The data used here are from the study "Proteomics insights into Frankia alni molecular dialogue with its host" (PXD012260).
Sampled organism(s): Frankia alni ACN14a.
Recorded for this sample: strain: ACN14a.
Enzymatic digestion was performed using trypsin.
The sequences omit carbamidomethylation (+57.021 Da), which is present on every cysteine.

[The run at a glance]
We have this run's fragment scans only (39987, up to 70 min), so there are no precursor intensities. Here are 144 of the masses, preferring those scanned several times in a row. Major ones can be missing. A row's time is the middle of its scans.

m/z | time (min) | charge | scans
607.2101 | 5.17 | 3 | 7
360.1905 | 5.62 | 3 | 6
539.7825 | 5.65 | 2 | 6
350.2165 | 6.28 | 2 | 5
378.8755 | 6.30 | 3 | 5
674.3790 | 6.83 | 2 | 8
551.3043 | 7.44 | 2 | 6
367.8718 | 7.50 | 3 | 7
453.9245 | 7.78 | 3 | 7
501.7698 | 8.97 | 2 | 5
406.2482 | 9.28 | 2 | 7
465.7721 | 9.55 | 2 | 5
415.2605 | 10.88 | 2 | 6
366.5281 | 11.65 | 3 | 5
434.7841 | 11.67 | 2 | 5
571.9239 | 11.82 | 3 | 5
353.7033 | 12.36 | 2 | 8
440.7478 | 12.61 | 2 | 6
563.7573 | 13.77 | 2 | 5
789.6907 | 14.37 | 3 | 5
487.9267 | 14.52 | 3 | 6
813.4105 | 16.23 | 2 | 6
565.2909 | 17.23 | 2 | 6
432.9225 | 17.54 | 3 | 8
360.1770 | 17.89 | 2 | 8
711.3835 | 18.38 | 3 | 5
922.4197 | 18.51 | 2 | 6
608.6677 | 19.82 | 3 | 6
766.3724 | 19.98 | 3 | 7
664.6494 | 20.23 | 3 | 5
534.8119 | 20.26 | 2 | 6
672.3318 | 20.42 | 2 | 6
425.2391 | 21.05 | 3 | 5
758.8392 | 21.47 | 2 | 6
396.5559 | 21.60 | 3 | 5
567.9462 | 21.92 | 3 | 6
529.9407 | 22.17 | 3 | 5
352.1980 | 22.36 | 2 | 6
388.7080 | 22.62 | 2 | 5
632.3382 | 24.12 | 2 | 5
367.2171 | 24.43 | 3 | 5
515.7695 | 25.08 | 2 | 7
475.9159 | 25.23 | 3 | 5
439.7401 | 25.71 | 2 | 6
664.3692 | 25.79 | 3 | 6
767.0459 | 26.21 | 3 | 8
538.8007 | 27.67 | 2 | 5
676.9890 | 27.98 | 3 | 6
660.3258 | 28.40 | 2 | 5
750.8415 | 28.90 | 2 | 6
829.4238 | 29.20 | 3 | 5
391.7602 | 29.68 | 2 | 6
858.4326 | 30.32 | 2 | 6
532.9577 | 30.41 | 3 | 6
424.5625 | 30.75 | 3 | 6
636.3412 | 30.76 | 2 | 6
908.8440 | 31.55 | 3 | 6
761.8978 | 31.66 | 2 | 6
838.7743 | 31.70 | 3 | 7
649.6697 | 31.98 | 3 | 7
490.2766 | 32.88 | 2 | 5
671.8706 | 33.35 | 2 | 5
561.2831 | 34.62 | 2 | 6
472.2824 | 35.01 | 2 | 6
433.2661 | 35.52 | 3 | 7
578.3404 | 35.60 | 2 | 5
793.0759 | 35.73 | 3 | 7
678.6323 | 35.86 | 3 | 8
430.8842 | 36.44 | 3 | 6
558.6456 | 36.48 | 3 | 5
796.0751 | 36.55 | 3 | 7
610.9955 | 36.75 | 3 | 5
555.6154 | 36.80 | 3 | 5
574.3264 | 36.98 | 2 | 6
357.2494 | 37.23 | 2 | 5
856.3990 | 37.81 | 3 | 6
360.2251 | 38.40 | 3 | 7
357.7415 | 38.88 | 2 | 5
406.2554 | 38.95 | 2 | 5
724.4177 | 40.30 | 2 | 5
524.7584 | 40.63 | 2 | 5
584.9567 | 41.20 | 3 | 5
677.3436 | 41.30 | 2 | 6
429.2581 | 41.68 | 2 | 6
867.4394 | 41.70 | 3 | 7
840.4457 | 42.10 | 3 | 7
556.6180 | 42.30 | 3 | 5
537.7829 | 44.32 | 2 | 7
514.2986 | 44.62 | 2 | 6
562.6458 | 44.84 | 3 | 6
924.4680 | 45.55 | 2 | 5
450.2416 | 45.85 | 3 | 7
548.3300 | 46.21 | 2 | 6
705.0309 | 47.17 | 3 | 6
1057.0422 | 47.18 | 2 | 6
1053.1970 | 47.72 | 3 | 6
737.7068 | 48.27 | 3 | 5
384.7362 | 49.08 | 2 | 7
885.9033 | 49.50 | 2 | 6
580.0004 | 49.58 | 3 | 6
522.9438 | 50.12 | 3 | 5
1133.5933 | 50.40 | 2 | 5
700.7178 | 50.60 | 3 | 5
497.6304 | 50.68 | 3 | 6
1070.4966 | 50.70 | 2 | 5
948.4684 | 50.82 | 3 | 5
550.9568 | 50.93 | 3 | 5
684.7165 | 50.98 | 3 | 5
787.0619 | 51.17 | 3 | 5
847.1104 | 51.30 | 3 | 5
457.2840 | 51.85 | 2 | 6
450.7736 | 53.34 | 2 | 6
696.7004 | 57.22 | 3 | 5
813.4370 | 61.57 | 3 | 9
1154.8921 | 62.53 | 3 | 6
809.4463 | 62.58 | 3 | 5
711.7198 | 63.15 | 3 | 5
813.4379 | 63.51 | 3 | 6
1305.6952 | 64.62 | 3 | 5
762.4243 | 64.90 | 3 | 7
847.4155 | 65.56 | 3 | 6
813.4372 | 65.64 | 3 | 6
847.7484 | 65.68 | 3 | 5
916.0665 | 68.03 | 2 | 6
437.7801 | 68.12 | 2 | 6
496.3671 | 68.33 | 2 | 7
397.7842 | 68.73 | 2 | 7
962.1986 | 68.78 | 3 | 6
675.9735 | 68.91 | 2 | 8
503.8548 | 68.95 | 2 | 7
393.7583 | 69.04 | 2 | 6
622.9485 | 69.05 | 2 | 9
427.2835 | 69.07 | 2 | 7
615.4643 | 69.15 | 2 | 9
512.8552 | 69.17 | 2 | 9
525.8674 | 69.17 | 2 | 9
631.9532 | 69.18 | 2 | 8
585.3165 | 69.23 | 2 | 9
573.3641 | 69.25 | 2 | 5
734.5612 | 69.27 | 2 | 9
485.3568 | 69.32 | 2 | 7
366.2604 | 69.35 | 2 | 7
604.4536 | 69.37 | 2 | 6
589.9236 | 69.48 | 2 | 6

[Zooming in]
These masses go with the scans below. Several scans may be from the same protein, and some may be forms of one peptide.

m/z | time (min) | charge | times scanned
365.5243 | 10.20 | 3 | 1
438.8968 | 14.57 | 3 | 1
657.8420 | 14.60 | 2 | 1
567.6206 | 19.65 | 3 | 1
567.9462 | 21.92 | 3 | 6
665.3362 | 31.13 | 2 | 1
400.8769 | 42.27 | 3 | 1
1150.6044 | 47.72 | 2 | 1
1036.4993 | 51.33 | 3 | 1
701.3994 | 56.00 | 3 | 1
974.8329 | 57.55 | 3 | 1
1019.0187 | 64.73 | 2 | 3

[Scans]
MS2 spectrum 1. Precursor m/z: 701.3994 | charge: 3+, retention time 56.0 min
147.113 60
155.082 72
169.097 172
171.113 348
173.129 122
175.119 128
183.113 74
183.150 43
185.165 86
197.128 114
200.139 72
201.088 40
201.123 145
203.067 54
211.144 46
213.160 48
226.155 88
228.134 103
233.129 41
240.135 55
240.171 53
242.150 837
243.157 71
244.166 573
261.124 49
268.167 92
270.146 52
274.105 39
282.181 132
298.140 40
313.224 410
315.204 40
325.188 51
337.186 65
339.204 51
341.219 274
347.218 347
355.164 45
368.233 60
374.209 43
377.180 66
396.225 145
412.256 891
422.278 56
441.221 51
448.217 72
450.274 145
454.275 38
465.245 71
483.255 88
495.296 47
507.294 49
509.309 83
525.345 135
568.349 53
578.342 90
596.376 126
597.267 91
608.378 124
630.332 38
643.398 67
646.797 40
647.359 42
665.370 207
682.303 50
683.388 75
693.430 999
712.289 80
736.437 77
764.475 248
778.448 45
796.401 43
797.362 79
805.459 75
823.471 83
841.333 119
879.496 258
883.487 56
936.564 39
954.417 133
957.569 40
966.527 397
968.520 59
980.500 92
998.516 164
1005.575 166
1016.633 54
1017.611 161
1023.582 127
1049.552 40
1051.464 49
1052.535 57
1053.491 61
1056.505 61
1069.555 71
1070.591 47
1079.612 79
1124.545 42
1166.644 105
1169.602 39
Rank 1: IGAVPGIGASLSLSDAPALPAPK
Confidence in the match: 99%
Protein: FHA domain-containing protein (FRAAL6296, Q0RCA8)
Assigned peaks: {"693.430": "y7", "412.256": "y4", "242.150": "b3", "244.166": "y2", "313.224": "a4", "966.527": "y10", "171.113": "b2", "347.218": "y7++", "341.219": "b4", "879.496": "y9", "764.475": "y8", "169.097": "int(AP)", "1005.575": "b12-H2O", "396.225": "int(PGIGA)", "450.274": "int(PALPA)", "201.123": "int(SL)", "525.345": "y5", "282.181": "int(PAL)", "1023.582": "b12", "596.376": "y6", "608.378": "b7", "173.129": "int(SL-CO)", "197.128": "int(VP)", "1166.644": "y12", "228.134": "int(GAV)", "268.167": "int(AVP)", "226.155": "y2-H2O", "483.255": "int(PGIGAS)", "823.471": "b10", "1079.612": "y11", "736.437": "b9", "805.459": "b10-H2O", "183.113": "int(SL-H2O)", "155.082": "int(PG)", "147.113": "y1", "240.135": "int(APA)", "203.067": "int(SD)", "325.188": "int(GAVP)", "495.296": "b6", "211.144": "int(LP)", "355.164": "int(DAPA)", "183.150": "int(LP-CO)", "315.204": "y3", "936.564": "b11", "274.105": "int(SDA)"}
Probably mixed in: IVDEGGPELAAVLEDSGYDR, charge 3, m/z 702.34; its peaks: y1 175.119, b2 213.160, y5 597.267, y6 712.289, y7 841.333, y8 954.417, b11 1052.535, y9 1053.491

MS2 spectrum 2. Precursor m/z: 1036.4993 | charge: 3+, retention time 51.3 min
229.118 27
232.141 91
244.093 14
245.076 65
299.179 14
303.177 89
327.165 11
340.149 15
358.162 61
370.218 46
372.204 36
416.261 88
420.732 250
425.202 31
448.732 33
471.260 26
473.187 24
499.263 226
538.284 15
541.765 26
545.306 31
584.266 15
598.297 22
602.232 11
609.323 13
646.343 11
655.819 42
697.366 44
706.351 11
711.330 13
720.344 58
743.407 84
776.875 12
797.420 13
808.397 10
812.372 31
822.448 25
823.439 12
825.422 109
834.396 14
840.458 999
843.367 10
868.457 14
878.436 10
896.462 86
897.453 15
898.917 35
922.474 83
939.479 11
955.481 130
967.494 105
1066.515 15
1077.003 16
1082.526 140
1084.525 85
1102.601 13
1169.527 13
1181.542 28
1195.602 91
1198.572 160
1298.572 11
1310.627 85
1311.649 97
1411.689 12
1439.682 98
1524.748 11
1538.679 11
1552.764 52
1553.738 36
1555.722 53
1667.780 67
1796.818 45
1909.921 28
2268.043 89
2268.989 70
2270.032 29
Rank 1: RAAAEPTQAADLDELDELNEDPPTELAGR
Confidence in the match: 99%
Protein: FHA domain-containing protein (FRAAL6296, Q0RCA8)
Assigned peaks: {"840.458": "y8", "420.732": "y8++", "499.263": "b5", "1198.572": "y11", "1082.526": "b11", "955.481": "y9", "825.422": "b8", "967.494": "b10", "1439.682": "b14", "1311.649": "y12", "1195.602": "b12", "232.141": "y2", "2268.043": "b21", "303.177": "y3", "416.261": "y4", "896.462": "b9", "1310.627": "b13", "1084.525": "y10", "743.407": "y7", "1667.780": "b16", "245.076": "int(DE)", "358.162": "int(LDE)", "720.344": "b14++", "1555.722": "y14", "1552.764": "b15", "370.218": "b4", "1796.818": "b17", "697.366": "b7", "655.819": "b13++", "372.204": "y7++", "898.917": "b17++", "448.732": "b9++", "545.306": "y5", "425.202": "int(PPTE)", "1181.542": "y11-NH3", "1909.921": "b18", "229.118": "int(DL)", "541.765": "b11++", "822.448": "y8-H2O", "473.187": "int(DLDE)", "598.297": "b12++", "1077.003": "b20++", "538.284": "int(PPTEL)", "584.266": "int(PTQAAD)", "340.149": "int(LDE-H2O)", "1066.515": "y10-H2O", "868.457": "a9", "834.396": "b16++", "299.179": "b3", "244.093": "int(NE)", "797.420": "a8", "609.323": "int(PPTELA)", "711.330": "b14-H2O++", "823.439": "y8-NH3", "776.875": "b15++", "646.343": "y6", "327.165": "int(PTQ)", "1538.679": "y14-NH3", "878.436": "b9-H2O", "808.397": "b8-NH3"}

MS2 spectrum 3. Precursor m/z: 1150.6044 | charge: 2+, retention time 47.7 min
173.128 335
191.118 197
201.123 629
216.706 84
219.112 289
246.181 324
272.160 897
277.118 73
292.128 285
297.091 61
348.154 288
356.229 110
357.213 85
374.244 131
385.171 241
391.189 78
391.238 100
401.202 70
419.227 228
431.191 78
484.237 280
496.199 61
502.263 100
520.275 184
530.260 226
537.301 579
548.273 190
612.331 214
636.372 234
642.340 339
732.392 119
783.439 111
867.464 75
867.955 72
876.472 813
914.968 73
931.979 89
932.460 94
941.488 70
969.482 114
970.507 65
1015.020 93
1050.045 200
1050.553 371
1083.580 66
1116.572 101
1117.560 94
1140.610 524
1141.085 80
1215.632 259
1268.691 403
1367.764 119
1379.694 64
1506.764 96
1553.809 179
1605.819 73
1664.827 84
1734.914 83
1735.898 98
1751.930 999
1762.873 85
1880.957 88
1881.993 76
Rank 1: no confident match

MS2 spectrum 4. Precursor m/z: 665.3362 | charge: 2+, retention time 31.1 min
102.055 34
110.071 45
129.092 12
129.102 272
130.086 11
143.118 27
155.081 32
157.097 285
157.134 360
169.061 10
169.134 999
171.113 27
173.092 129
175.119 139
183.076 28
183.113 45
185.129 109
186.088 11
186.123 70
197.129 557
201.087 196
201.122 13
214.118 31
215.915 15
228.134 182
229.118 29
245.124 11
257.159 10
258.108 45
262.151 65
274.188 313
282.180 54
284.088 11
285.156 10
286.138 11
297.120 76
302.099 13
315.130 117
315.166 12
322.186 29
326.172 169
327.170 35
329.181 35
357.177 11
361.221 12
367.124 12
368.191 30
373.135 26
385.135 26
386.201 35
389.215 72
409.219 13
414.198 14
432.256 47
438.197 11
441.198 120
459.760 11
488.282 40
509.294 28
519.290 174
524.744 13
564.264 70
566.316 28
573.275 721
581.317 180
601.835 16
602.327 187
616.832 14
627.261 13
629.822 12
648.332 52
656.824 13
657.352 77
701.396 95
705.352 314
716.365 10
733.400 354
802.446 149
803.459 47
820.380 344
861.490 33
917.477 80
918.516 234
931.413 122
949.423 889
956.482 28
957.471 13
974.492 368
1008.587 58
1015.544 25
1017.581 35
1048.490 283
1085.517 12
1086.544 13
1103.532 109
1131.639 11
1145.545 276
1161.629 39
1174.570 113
Rank 1: ALPVEDGESAVSR
Confidence in the match: 99%
Protein: FHA domain-containing protein (FRAAL6296, Q0RCA8)
Assigned peaks: {"949.423": "y9", "573.275": "y11++", "157.134": "a2", "820.380": "y8", "705.352": "y7", "1048.490": "y10", "1145.545": "y11", "519.290": "y5", "326.172": "int(PVE)", "175.119": "y1", "931.413": "y9-H2O", "441.198": "int(PVED)", "185.129": "b2", "564.264": "y11-H2O++", "262.151": "y2", "282.180": "b3", "648.332": "y6", "432.256": "y4", "102.055": "imm E", "302.099": "int(EDG)", "627.261": "int(PVEDGE)", "656.824": "prec-NH3++", "524.744": "y10++", "361.221": "y3", "629.822": "y12++", "284.088": "int(EDG-H2O)", "245.124": "y2-NH3"}
Probably mixed in: GVAEGDTVNVDVR, charge 2, m/z 665.83; its peaks: b2 157.097, b3 228.134, y2 274.188, b4 357.177, y3 389.215, b5 414.198, y4 488.282, y5 602.327, y6 701.396, y7 802.446, y9 974.492, y10 1103.532, y11 1174.570

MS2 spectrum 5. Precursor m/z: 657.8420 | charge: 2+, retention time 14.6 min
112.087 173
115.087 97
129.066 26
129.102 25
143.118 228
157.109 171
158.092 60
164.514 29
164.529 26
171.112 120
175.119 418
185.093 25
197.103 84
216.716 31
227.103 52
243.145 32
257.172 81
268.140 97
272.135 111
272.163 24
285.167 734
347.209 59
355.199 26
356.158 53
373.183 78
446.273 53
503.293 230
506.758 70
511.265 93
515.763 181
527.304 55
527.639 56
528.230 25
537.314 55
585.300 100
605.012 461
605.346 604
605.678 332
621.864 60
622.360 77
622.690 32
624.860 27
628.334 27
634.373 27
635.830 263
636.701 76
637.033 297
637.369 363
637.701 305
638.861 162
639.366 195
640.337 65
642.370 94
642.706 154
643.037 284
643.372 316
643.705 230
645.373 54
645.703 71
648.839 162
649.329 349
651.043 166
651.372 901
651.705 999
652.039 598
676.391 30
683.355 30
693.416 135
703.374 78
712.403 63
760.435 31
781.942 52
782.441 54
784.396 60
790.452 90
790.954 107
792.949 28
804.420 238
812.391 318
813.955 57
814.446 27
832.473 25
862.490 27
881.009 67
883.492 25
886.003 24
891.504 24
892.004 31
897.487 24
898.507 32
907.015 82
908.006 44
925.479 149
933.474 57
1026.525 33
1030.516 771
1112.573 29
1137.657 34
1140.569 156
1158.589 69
Rank 1: AGRPETAEITNR
Confidence in the match: 99%
Protein: FHA domain-containing protein (FRAAL6296, Q0RCA8)
Assigned peaks: {"1030.516": "y9", "285.167": "b3", "175.119": "y1", "649.329": "prec-NH3++", "812.391": "b8", "804.420": "y7", "503.293": "y4", "515.763": "y9++", "112.087": "imm R-NH3", "157.109": "y1-H2O", "648.839": "prec-H2O++", "1140.569": "b11", "925.479": "b9", "272.135": "y2-NH3", "585.300": "y10-NH3++", "268.140": "b3-NH3", "511.265": "b5", "257.172": "a3", "373.183": "y3-NH3", "703.374": "y6", "506.758": "y9-H2O++", "784.396": "a8", "158.092": "y1-NH3", "933.474": "y8", "1026.525": "b10", "683.355": "b7", "1112.573": "a11", "129.066": "b2", "528.230": "int(PETAE)", "897.487": "a9"}

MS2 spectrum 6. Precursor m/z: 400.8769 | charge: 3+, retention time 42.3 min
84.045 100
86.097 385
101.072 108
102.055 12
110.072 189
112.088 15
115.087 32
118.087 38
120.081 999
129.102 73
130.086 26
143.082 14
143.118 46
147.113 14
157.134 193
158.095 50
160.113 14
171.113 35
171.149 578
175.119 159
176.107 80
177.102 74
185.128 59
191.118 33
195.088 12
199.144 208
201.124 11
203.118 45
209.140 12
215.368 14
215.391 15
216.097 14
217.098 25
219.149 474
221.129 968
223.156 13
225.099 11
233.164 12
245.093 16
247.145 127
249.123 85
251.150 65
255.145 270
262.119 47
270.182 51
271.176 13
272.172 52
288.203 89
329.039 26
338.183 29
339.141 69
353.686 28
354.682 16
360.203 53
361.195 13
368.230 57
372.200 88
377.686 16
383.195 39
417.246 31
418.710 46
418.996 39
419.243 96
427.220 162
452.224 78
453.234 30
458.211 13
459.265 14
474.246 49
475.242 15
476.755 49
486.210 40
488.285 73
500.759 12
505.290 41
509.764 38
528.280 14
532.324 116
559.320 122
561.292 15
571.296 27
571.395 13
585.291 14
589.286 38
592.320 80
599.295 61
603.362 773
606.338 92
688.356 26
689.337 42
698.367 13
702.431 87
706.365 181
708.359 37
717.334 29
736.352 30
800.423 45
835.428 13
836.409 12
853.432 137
Rank 1: TFVFNSHLHV
Confidence in the match: 99%
Protein: FHA domain-containing protein (FRAAL6296, Q0RCA8)
Assigned peaks: {"120.081": "imm F", "221.129": "a2", "219.149": "int(FV-CO)", "86.097": "imm L/I", "255.145": "y2", "110.072": "imm H", "706.365": "y6", "427.220": "y7++", "853.432": "y7", "247.145": "int(FV)", "249.123": "b2", "592.320": "y5", "452.224": "int(NSHL)", "339.141": "int(NSH)", "251.150": "int(HL)", "368.230": "y3", "476.755": "y8++", "262.119": "int(FN)", "418.710": "y7-NH3++", "689.337": "y6-NH3", "505.290": "y4", "486.210": "int(FNSH)", "118.087": "y1", "338.183": "int(SHL)", "353.686": "y6++", "688.356": "y6-H2O", "475.242": "int(SHLH)", "835.428": "y7-H2O", "223.156": "int(HL-CO)", "836.409": "y7-NH3", "225.099": "int(SH)"}
Probably mixed in: VVALFPR, charge 2, m/z 401.25; its peaks: y1 175.119, b2 199.144, b3 270.182, y2 272.172, y3 419.243, y4 532.324, y5 603.362, y6 702.431

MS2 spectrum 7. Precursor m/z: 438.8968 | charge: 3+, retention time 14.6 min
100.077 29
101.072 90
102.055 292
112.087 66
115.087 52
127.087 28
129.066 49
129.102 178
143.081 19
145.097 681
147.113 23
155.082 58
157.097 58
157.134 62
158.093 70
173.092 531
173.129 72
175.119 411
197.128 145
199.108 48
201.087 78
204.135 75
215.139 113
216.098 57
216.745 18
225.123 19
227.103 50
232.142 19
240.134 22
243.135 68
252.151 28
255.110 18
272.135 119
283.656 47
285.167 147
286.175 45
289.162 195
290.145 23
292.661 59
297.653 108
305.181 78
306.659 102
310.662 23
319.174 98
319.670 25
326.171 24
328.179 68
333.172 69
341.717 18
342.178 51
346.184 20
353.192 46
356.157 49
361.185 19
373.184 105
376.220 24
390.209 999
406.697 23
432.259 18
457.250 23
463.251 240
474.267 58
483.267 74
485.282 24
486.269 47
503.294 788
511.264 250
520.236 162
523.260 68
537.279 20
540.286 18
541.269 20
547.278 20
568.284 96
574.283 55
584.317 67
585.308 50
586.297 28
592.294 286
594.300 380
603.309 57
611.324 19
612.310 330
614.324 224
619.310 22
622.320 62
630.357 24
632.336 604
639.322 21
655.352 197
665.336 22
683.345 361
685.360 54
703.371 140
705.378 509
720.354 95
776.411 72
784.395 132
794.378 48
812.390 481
The same neutral mass as scan 5, in a different charge state and at about the same time. Shared peaks include that scan's b2, b3, b5, b7, b8, y1, y4 and y6.
Rank 1: AGRPETAEITNR
Confidence in the match: 99%
Protein: FHA domain-containing protein (FRAAL6296, Q0RCA8)
Assigned peaks: {"390.209": "y3", "503.294": "y4", "145.097": "int(TA-CO)", "632.336": "y5", "173.092": "int(TA)", "812.390": "b8", "175.119": "y1", "594.300": "b6-H2O", "683.345": "b7", "612.310": "b6", "102.055": "imm E", "511.264": "b5", "614.324": "y5-H2O", "655.352": "a7", "289.162": "y2", "285.167": "b3", "197.128": "int(IT-H2O)", "703.371": "y6", "784.395": "a8", "272.135": "y2-NH3", "215.139": "int(IT)", "297.653": "b6-H2O++", "373.184": "y3-NH3", "306.659": "b6++", "101.072": "a2", "201.087": "int(AE)", "483.267": "a5", "158.093": "y1-NH3", "333.172": "b7-H2O++", "243.135": "int(EI)", "584.317": "a6", "112.087": "imm R-NH3", "622.320": "y11++", "155.082": "int(TA-H2O)", "216.098": "int(TN)", "685.360": "y6-H2O", "342.178": "b7++", "227.103": "int(PE)", "129.066": "b2", "199.108": "int(PE-CO)", "794.378": "b8-H2O", "486.269": "y4-NH3", "252.151": "y4++", "485.282": "y4-H2O", "406.697": "b8++", "665.336": "b7-H2O", "225.123": "int(EI-H2O)"}

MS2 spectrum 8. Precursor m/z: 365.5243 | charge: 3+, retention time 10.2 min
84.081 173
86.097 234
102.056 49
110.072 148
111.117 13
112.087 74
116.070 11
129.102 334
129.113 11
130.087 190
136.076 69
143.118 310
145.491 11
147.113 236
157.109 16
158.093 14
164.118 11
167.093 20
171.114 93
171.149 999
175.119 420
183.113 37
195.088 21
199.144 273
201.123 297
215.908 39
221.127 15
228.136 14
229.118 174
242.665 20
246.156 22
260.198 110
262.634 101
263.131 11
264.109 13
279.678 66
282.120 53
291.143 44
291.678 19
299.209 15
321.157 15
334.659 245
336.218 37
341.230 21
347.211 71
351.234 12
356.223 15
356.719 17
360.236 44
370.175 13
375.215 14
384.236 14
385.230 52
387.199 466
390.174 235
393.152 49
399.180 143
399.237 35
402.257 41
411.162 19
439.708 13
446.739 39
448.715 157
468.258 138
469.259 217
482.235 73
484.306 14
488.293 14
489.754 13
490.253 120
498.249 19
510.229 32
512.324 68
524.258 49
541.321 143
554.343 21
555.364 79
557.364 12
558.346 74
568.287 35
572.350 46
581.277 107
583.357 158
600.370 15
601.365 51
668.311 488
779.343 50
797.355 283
Rank 1: VVVESGHPDR
Confidence in the match: 99%
Protein: FHA domain-containing protein (FRAAL6296, Q0RCA8)
Assigned peaks: {"171.149": "a2", "668.311": "y6", "387.199": "y3", "175.119": "y1", "201.123": "int(VE-CO)", "797.355": "y7", "199.144": "b2", "334.659": "y6++", "390.174": "y7-H2O++", "229.118": "int(VE)", "448.715": "y8++", "110.072": "imm H", "399.180": "y7++", "581.277": "y5", "262.634": "y4++", "112.087": "imm R-NH3", "282.120": "int(SGH)", "779.343": "y7-H2O", "102.056": "imm E", "524.258": "y4", "291.143": "y5++", "195.088": "int(GH)", "167.093": "int(GH-CO)", "498.249": "y9++", "411.162": "int(ESGH)", "157.109": "y1-H2O", "158.093": "y1-NH3", "370.175": "y3-NH3", "264.109": "int(SGH-H2O)", "439.708": "y8-H2O++", "129.113": "imm R"}

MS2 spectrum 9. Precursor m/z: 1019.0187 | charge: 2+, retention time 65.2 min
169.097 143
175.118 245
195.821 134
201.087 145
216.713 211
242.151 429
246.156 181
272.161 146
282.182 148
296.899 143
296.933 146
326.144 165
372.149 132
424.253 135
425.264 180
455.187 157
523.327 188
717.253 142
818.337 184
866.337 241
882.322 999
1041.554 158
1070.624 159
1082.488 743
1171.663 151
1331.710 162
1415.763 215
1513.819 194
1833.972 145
Rank 1: no confident match

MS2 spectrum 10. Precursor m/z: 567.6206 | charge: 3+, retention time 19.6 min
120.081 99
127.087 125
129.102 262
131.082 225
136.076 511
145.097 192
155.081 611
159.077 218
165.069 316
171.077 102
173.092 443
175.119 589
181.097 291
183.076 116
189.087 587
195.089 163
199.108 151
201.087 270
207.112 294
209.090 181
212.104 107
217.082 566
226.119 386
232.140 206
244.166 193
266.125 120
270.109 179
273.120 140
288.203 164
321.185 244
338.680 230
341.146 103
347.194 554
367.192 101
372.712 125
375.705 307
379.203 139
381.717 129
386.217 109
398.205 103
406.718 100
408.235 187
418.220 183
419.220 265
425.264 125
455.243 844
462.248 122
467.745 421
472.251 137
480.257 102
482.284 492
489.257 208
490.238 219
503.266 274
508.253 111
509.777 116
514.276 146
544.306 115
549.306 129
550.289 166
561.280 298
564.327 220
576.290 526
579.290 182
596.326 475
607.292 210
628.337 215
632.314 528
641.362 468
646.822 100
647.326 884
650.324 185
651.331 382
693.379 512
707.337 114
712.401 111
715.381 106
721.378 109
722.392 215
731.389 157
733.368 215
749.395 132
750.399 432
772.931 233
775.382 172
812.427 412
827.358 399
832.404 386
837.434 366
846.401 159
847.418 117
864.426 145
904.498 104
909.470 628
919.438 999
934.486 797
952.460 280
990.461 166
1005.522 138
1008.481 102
Rank 1: EALGHAAVDSGPNGHLR
Confidence in the match: 99%
Protein: FHA domain-containing protein (FRAAL6296, Q0RCA8)
Assigned peaks: {"175.119": "y1", "347.194": "y6++", "632.314": "b7-H2O", "693.379": "y6", "482.284": "y4", "596.326": "y5", "173.092": "a2", "750.399": "y7", "837.434": "y8", "375.705": "y7++", "561.280": "b6-H2O", "952.460": "y9", "201.087": "b2", "419.220": "y8++", "338.680": "y6-NH3++", "490.238": "b5-H2O", "733.368": "y7-NH3", "408.235": "y3-NH3", "650.324": "b7", "579.290": "b6", "990.461": "b11-H2O", "288.203": "y2", "731.389": "b8-H2O", "864.426": "b9", "749.395": "b8", "425.264": "y3", "266.125": "int(GHA)", "183.076": "b2-H2O", "707.337": "b15++", "508.253": "b5", "1008.481": "b11", "480.257": "a5", "367.192": "y7-NH3++"}

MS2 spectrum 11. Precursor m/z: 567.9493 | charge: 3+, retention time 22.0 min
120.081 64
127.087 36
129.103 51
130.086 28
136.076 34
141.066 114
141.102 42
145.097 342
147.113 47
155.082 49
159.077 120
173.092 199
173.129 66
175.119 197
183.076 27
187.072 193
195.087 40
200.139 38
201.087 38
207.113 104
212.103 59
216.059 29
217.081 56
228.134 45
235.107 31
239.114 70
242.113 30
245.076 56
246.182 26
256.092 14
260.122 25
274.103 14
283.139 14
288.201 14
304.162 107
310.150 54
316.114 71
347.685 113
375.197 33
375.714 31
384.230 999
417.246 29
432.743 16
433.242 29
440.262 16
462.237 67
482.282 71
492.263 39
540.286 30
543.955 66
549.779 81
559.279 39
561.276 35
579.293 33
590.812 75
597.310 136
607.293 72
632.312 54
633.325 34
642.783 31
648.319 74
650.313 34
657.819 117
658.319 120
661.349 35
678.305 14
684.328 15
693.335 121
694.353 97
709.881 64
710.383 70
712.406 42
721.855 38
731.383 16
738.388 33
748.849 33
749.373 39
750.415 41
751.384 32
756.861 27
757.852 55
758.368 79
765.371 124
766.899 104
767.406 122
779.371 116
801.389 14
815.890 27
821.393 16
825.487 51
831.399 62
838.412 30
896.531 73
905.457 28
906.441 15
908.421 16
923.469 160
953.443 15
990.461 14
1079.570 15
Relative to scan 10, the neutral mass is about 0.99 Da heavier. Recurring here: scan 10's b2, b6, b7, y1, y2 and y4. Moved by the same mass, divided by the ion's charge: that scan's y5 to 597.310, y6 to 694.353, y6++ to 347.685, y7 to 751.384, y8 to 838.412.
Rank 1: EALGHAAVDSGPN(deam)GHLR
Confidence in the match: 99%
Protein: FHA domain-containing protein (FRAAL6296, Q0RCA8)
Assigned peaks: {"173.092": "a2", "175.119": "y1", "597.310": "y5", "658.319": "y13-NH3++ isotope", "657.819": "y13-NH3++", "347.685": "y6++", "694.353": "y6", "482.282": "y4", "632.312": "b7-H2O", "201.087": "b2", "561.276": "b6-H2O", "650.313": "b7", "375.197": "b8++", "579.293": "b6", "751.384": "y7", "838.412": "y8", "183.076": "b2-H2O", "731.383": "b8-H2O", "821.393": "y8-NH3", "953.443": "y9", "288.201": "y2", "990.461": "b11-H2O"}

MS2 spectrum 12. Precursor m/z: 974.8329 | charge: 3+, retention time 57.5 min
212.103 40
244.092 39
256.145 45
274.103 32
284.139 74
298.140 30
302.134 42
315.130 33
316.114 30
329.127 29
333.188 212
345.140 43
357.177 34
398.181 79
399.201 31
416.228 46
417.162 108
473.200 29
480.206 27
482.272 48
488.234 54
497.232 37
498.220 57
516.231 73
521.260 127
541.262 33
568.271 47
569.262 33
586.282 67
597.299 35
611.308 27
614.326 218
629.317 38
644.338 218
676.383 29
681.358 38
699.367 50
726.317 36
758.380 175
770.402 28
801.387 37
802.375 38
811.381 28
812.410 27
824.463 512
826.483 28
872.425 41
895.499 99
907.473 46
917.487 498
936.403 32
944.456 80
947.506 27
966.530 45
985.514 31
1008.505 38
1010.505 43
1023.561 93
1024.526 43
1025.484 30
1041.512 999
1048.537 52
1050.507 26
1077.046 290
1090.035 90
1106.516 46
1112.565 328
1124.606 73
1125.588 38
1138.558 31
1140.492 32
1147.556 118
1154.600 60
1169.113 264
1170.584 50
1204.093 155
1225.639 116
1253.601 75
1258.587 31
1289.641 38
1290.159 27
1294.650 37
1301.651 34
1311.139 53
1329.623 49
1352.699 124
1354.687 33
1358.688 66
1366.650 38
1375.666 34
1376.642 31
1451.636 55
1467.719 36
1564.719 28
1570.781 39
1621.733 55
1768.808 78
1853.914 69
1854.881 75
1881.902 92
Rank 1: ASADQLLAGFDPLRDPMTGAAPIPTPGSR
Confidence in the match: 99%
Protein: FHA domain-containing protein (FRAAL6296, Q0RCA8)
Assigned peaks: {"1041.512": "b21-NH3++", "824.463": "y8", "917.487": "y18++", "1112.565": "y22++", "1077.046": "y21++", "1169.113": "y23++", "614.326": "y6", "1352.699": "y14", "1225.639": "y24++", "895.499": "y9", "1023.561": "y11", "1881.902": "b18-H2O", "1090.035": "b22-NH3++", "1124.606": "y12", "586.282": "b6", "1048.537": "y20++", "699.367": "b7", "482.272": "int(DPLR)", "568.271": "b6-H2O", "416.228": "y4", "966.530": "y10", "345.140": "b4", "212.103": "b3-H2O", "244.092": "int(DQ)", "1570.781": "b15", "681.358": "b7-H2O", "1467.719": "y15", "597.299": "y6-NH3", "357.177": "int(DQL)", "315.130": "int(ADQ)", "569.262": "b6-NH3", "274.103": "int(SAD)", "399.201": "y4-NH3", "473.200": "b5", "770.402": "b8", "812.410": "y16++"}

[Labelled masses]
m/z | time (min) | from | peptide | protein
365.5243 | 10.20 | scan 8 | VVVESGHPDR | FHA domain-containing protein (Q0RCA8)
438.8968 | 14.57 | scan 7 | AGRPETAEITNR | FHA domain-containing protein (Q0RCA8)
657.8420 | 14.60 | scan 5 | AGRPETAEITNR | FHA domain-containing protein (Q0RCA8)
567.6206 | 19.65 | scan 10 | EALGHAAVDSGPNGHLR | FHA domain-containing protein (Q0RCA8)
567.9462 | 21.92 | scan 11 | EALGHAAVDSGPN(deam)GHLR | FHA domain-containing protein (Q0RCA8)
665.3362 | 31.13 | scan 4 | ALPVEDGESAVSR | FHA domain-containing protein (Q0RCA8)
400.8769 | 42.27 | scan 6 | TFVFNSHLHV | FHA domain-containing protein (Q0RCA8)
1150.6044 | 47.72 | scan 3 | unassigned | -
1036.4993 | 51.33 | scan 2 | RAAAEPTQAADLDELDELNEDPPTELAGR | FHA domain-containing protein (Q0RCA8)
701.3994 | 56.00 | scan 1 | IGAVPGIGASLSLSDAPALPAPK | FHA domain-containing protein (Q0RCA8)
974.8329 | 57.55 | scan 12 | ASADQLLAGFDPLRDPMTGAAPIPTPGSR | FHA domain-containing protein (Q0RCA8)
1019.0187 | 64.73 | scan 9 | unassigned | -

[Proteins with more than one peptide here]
- Scans 1, 2, 4, 5, 6, 7, 8, 10, 11 and 12: 8 peptides of FHA domain-containing protein (FRAAL6296, Q0RCA8). These scans cover residues 24-33, 49-60, 180-231, 257-302, 450-462 and 518-527 of its 527 residues.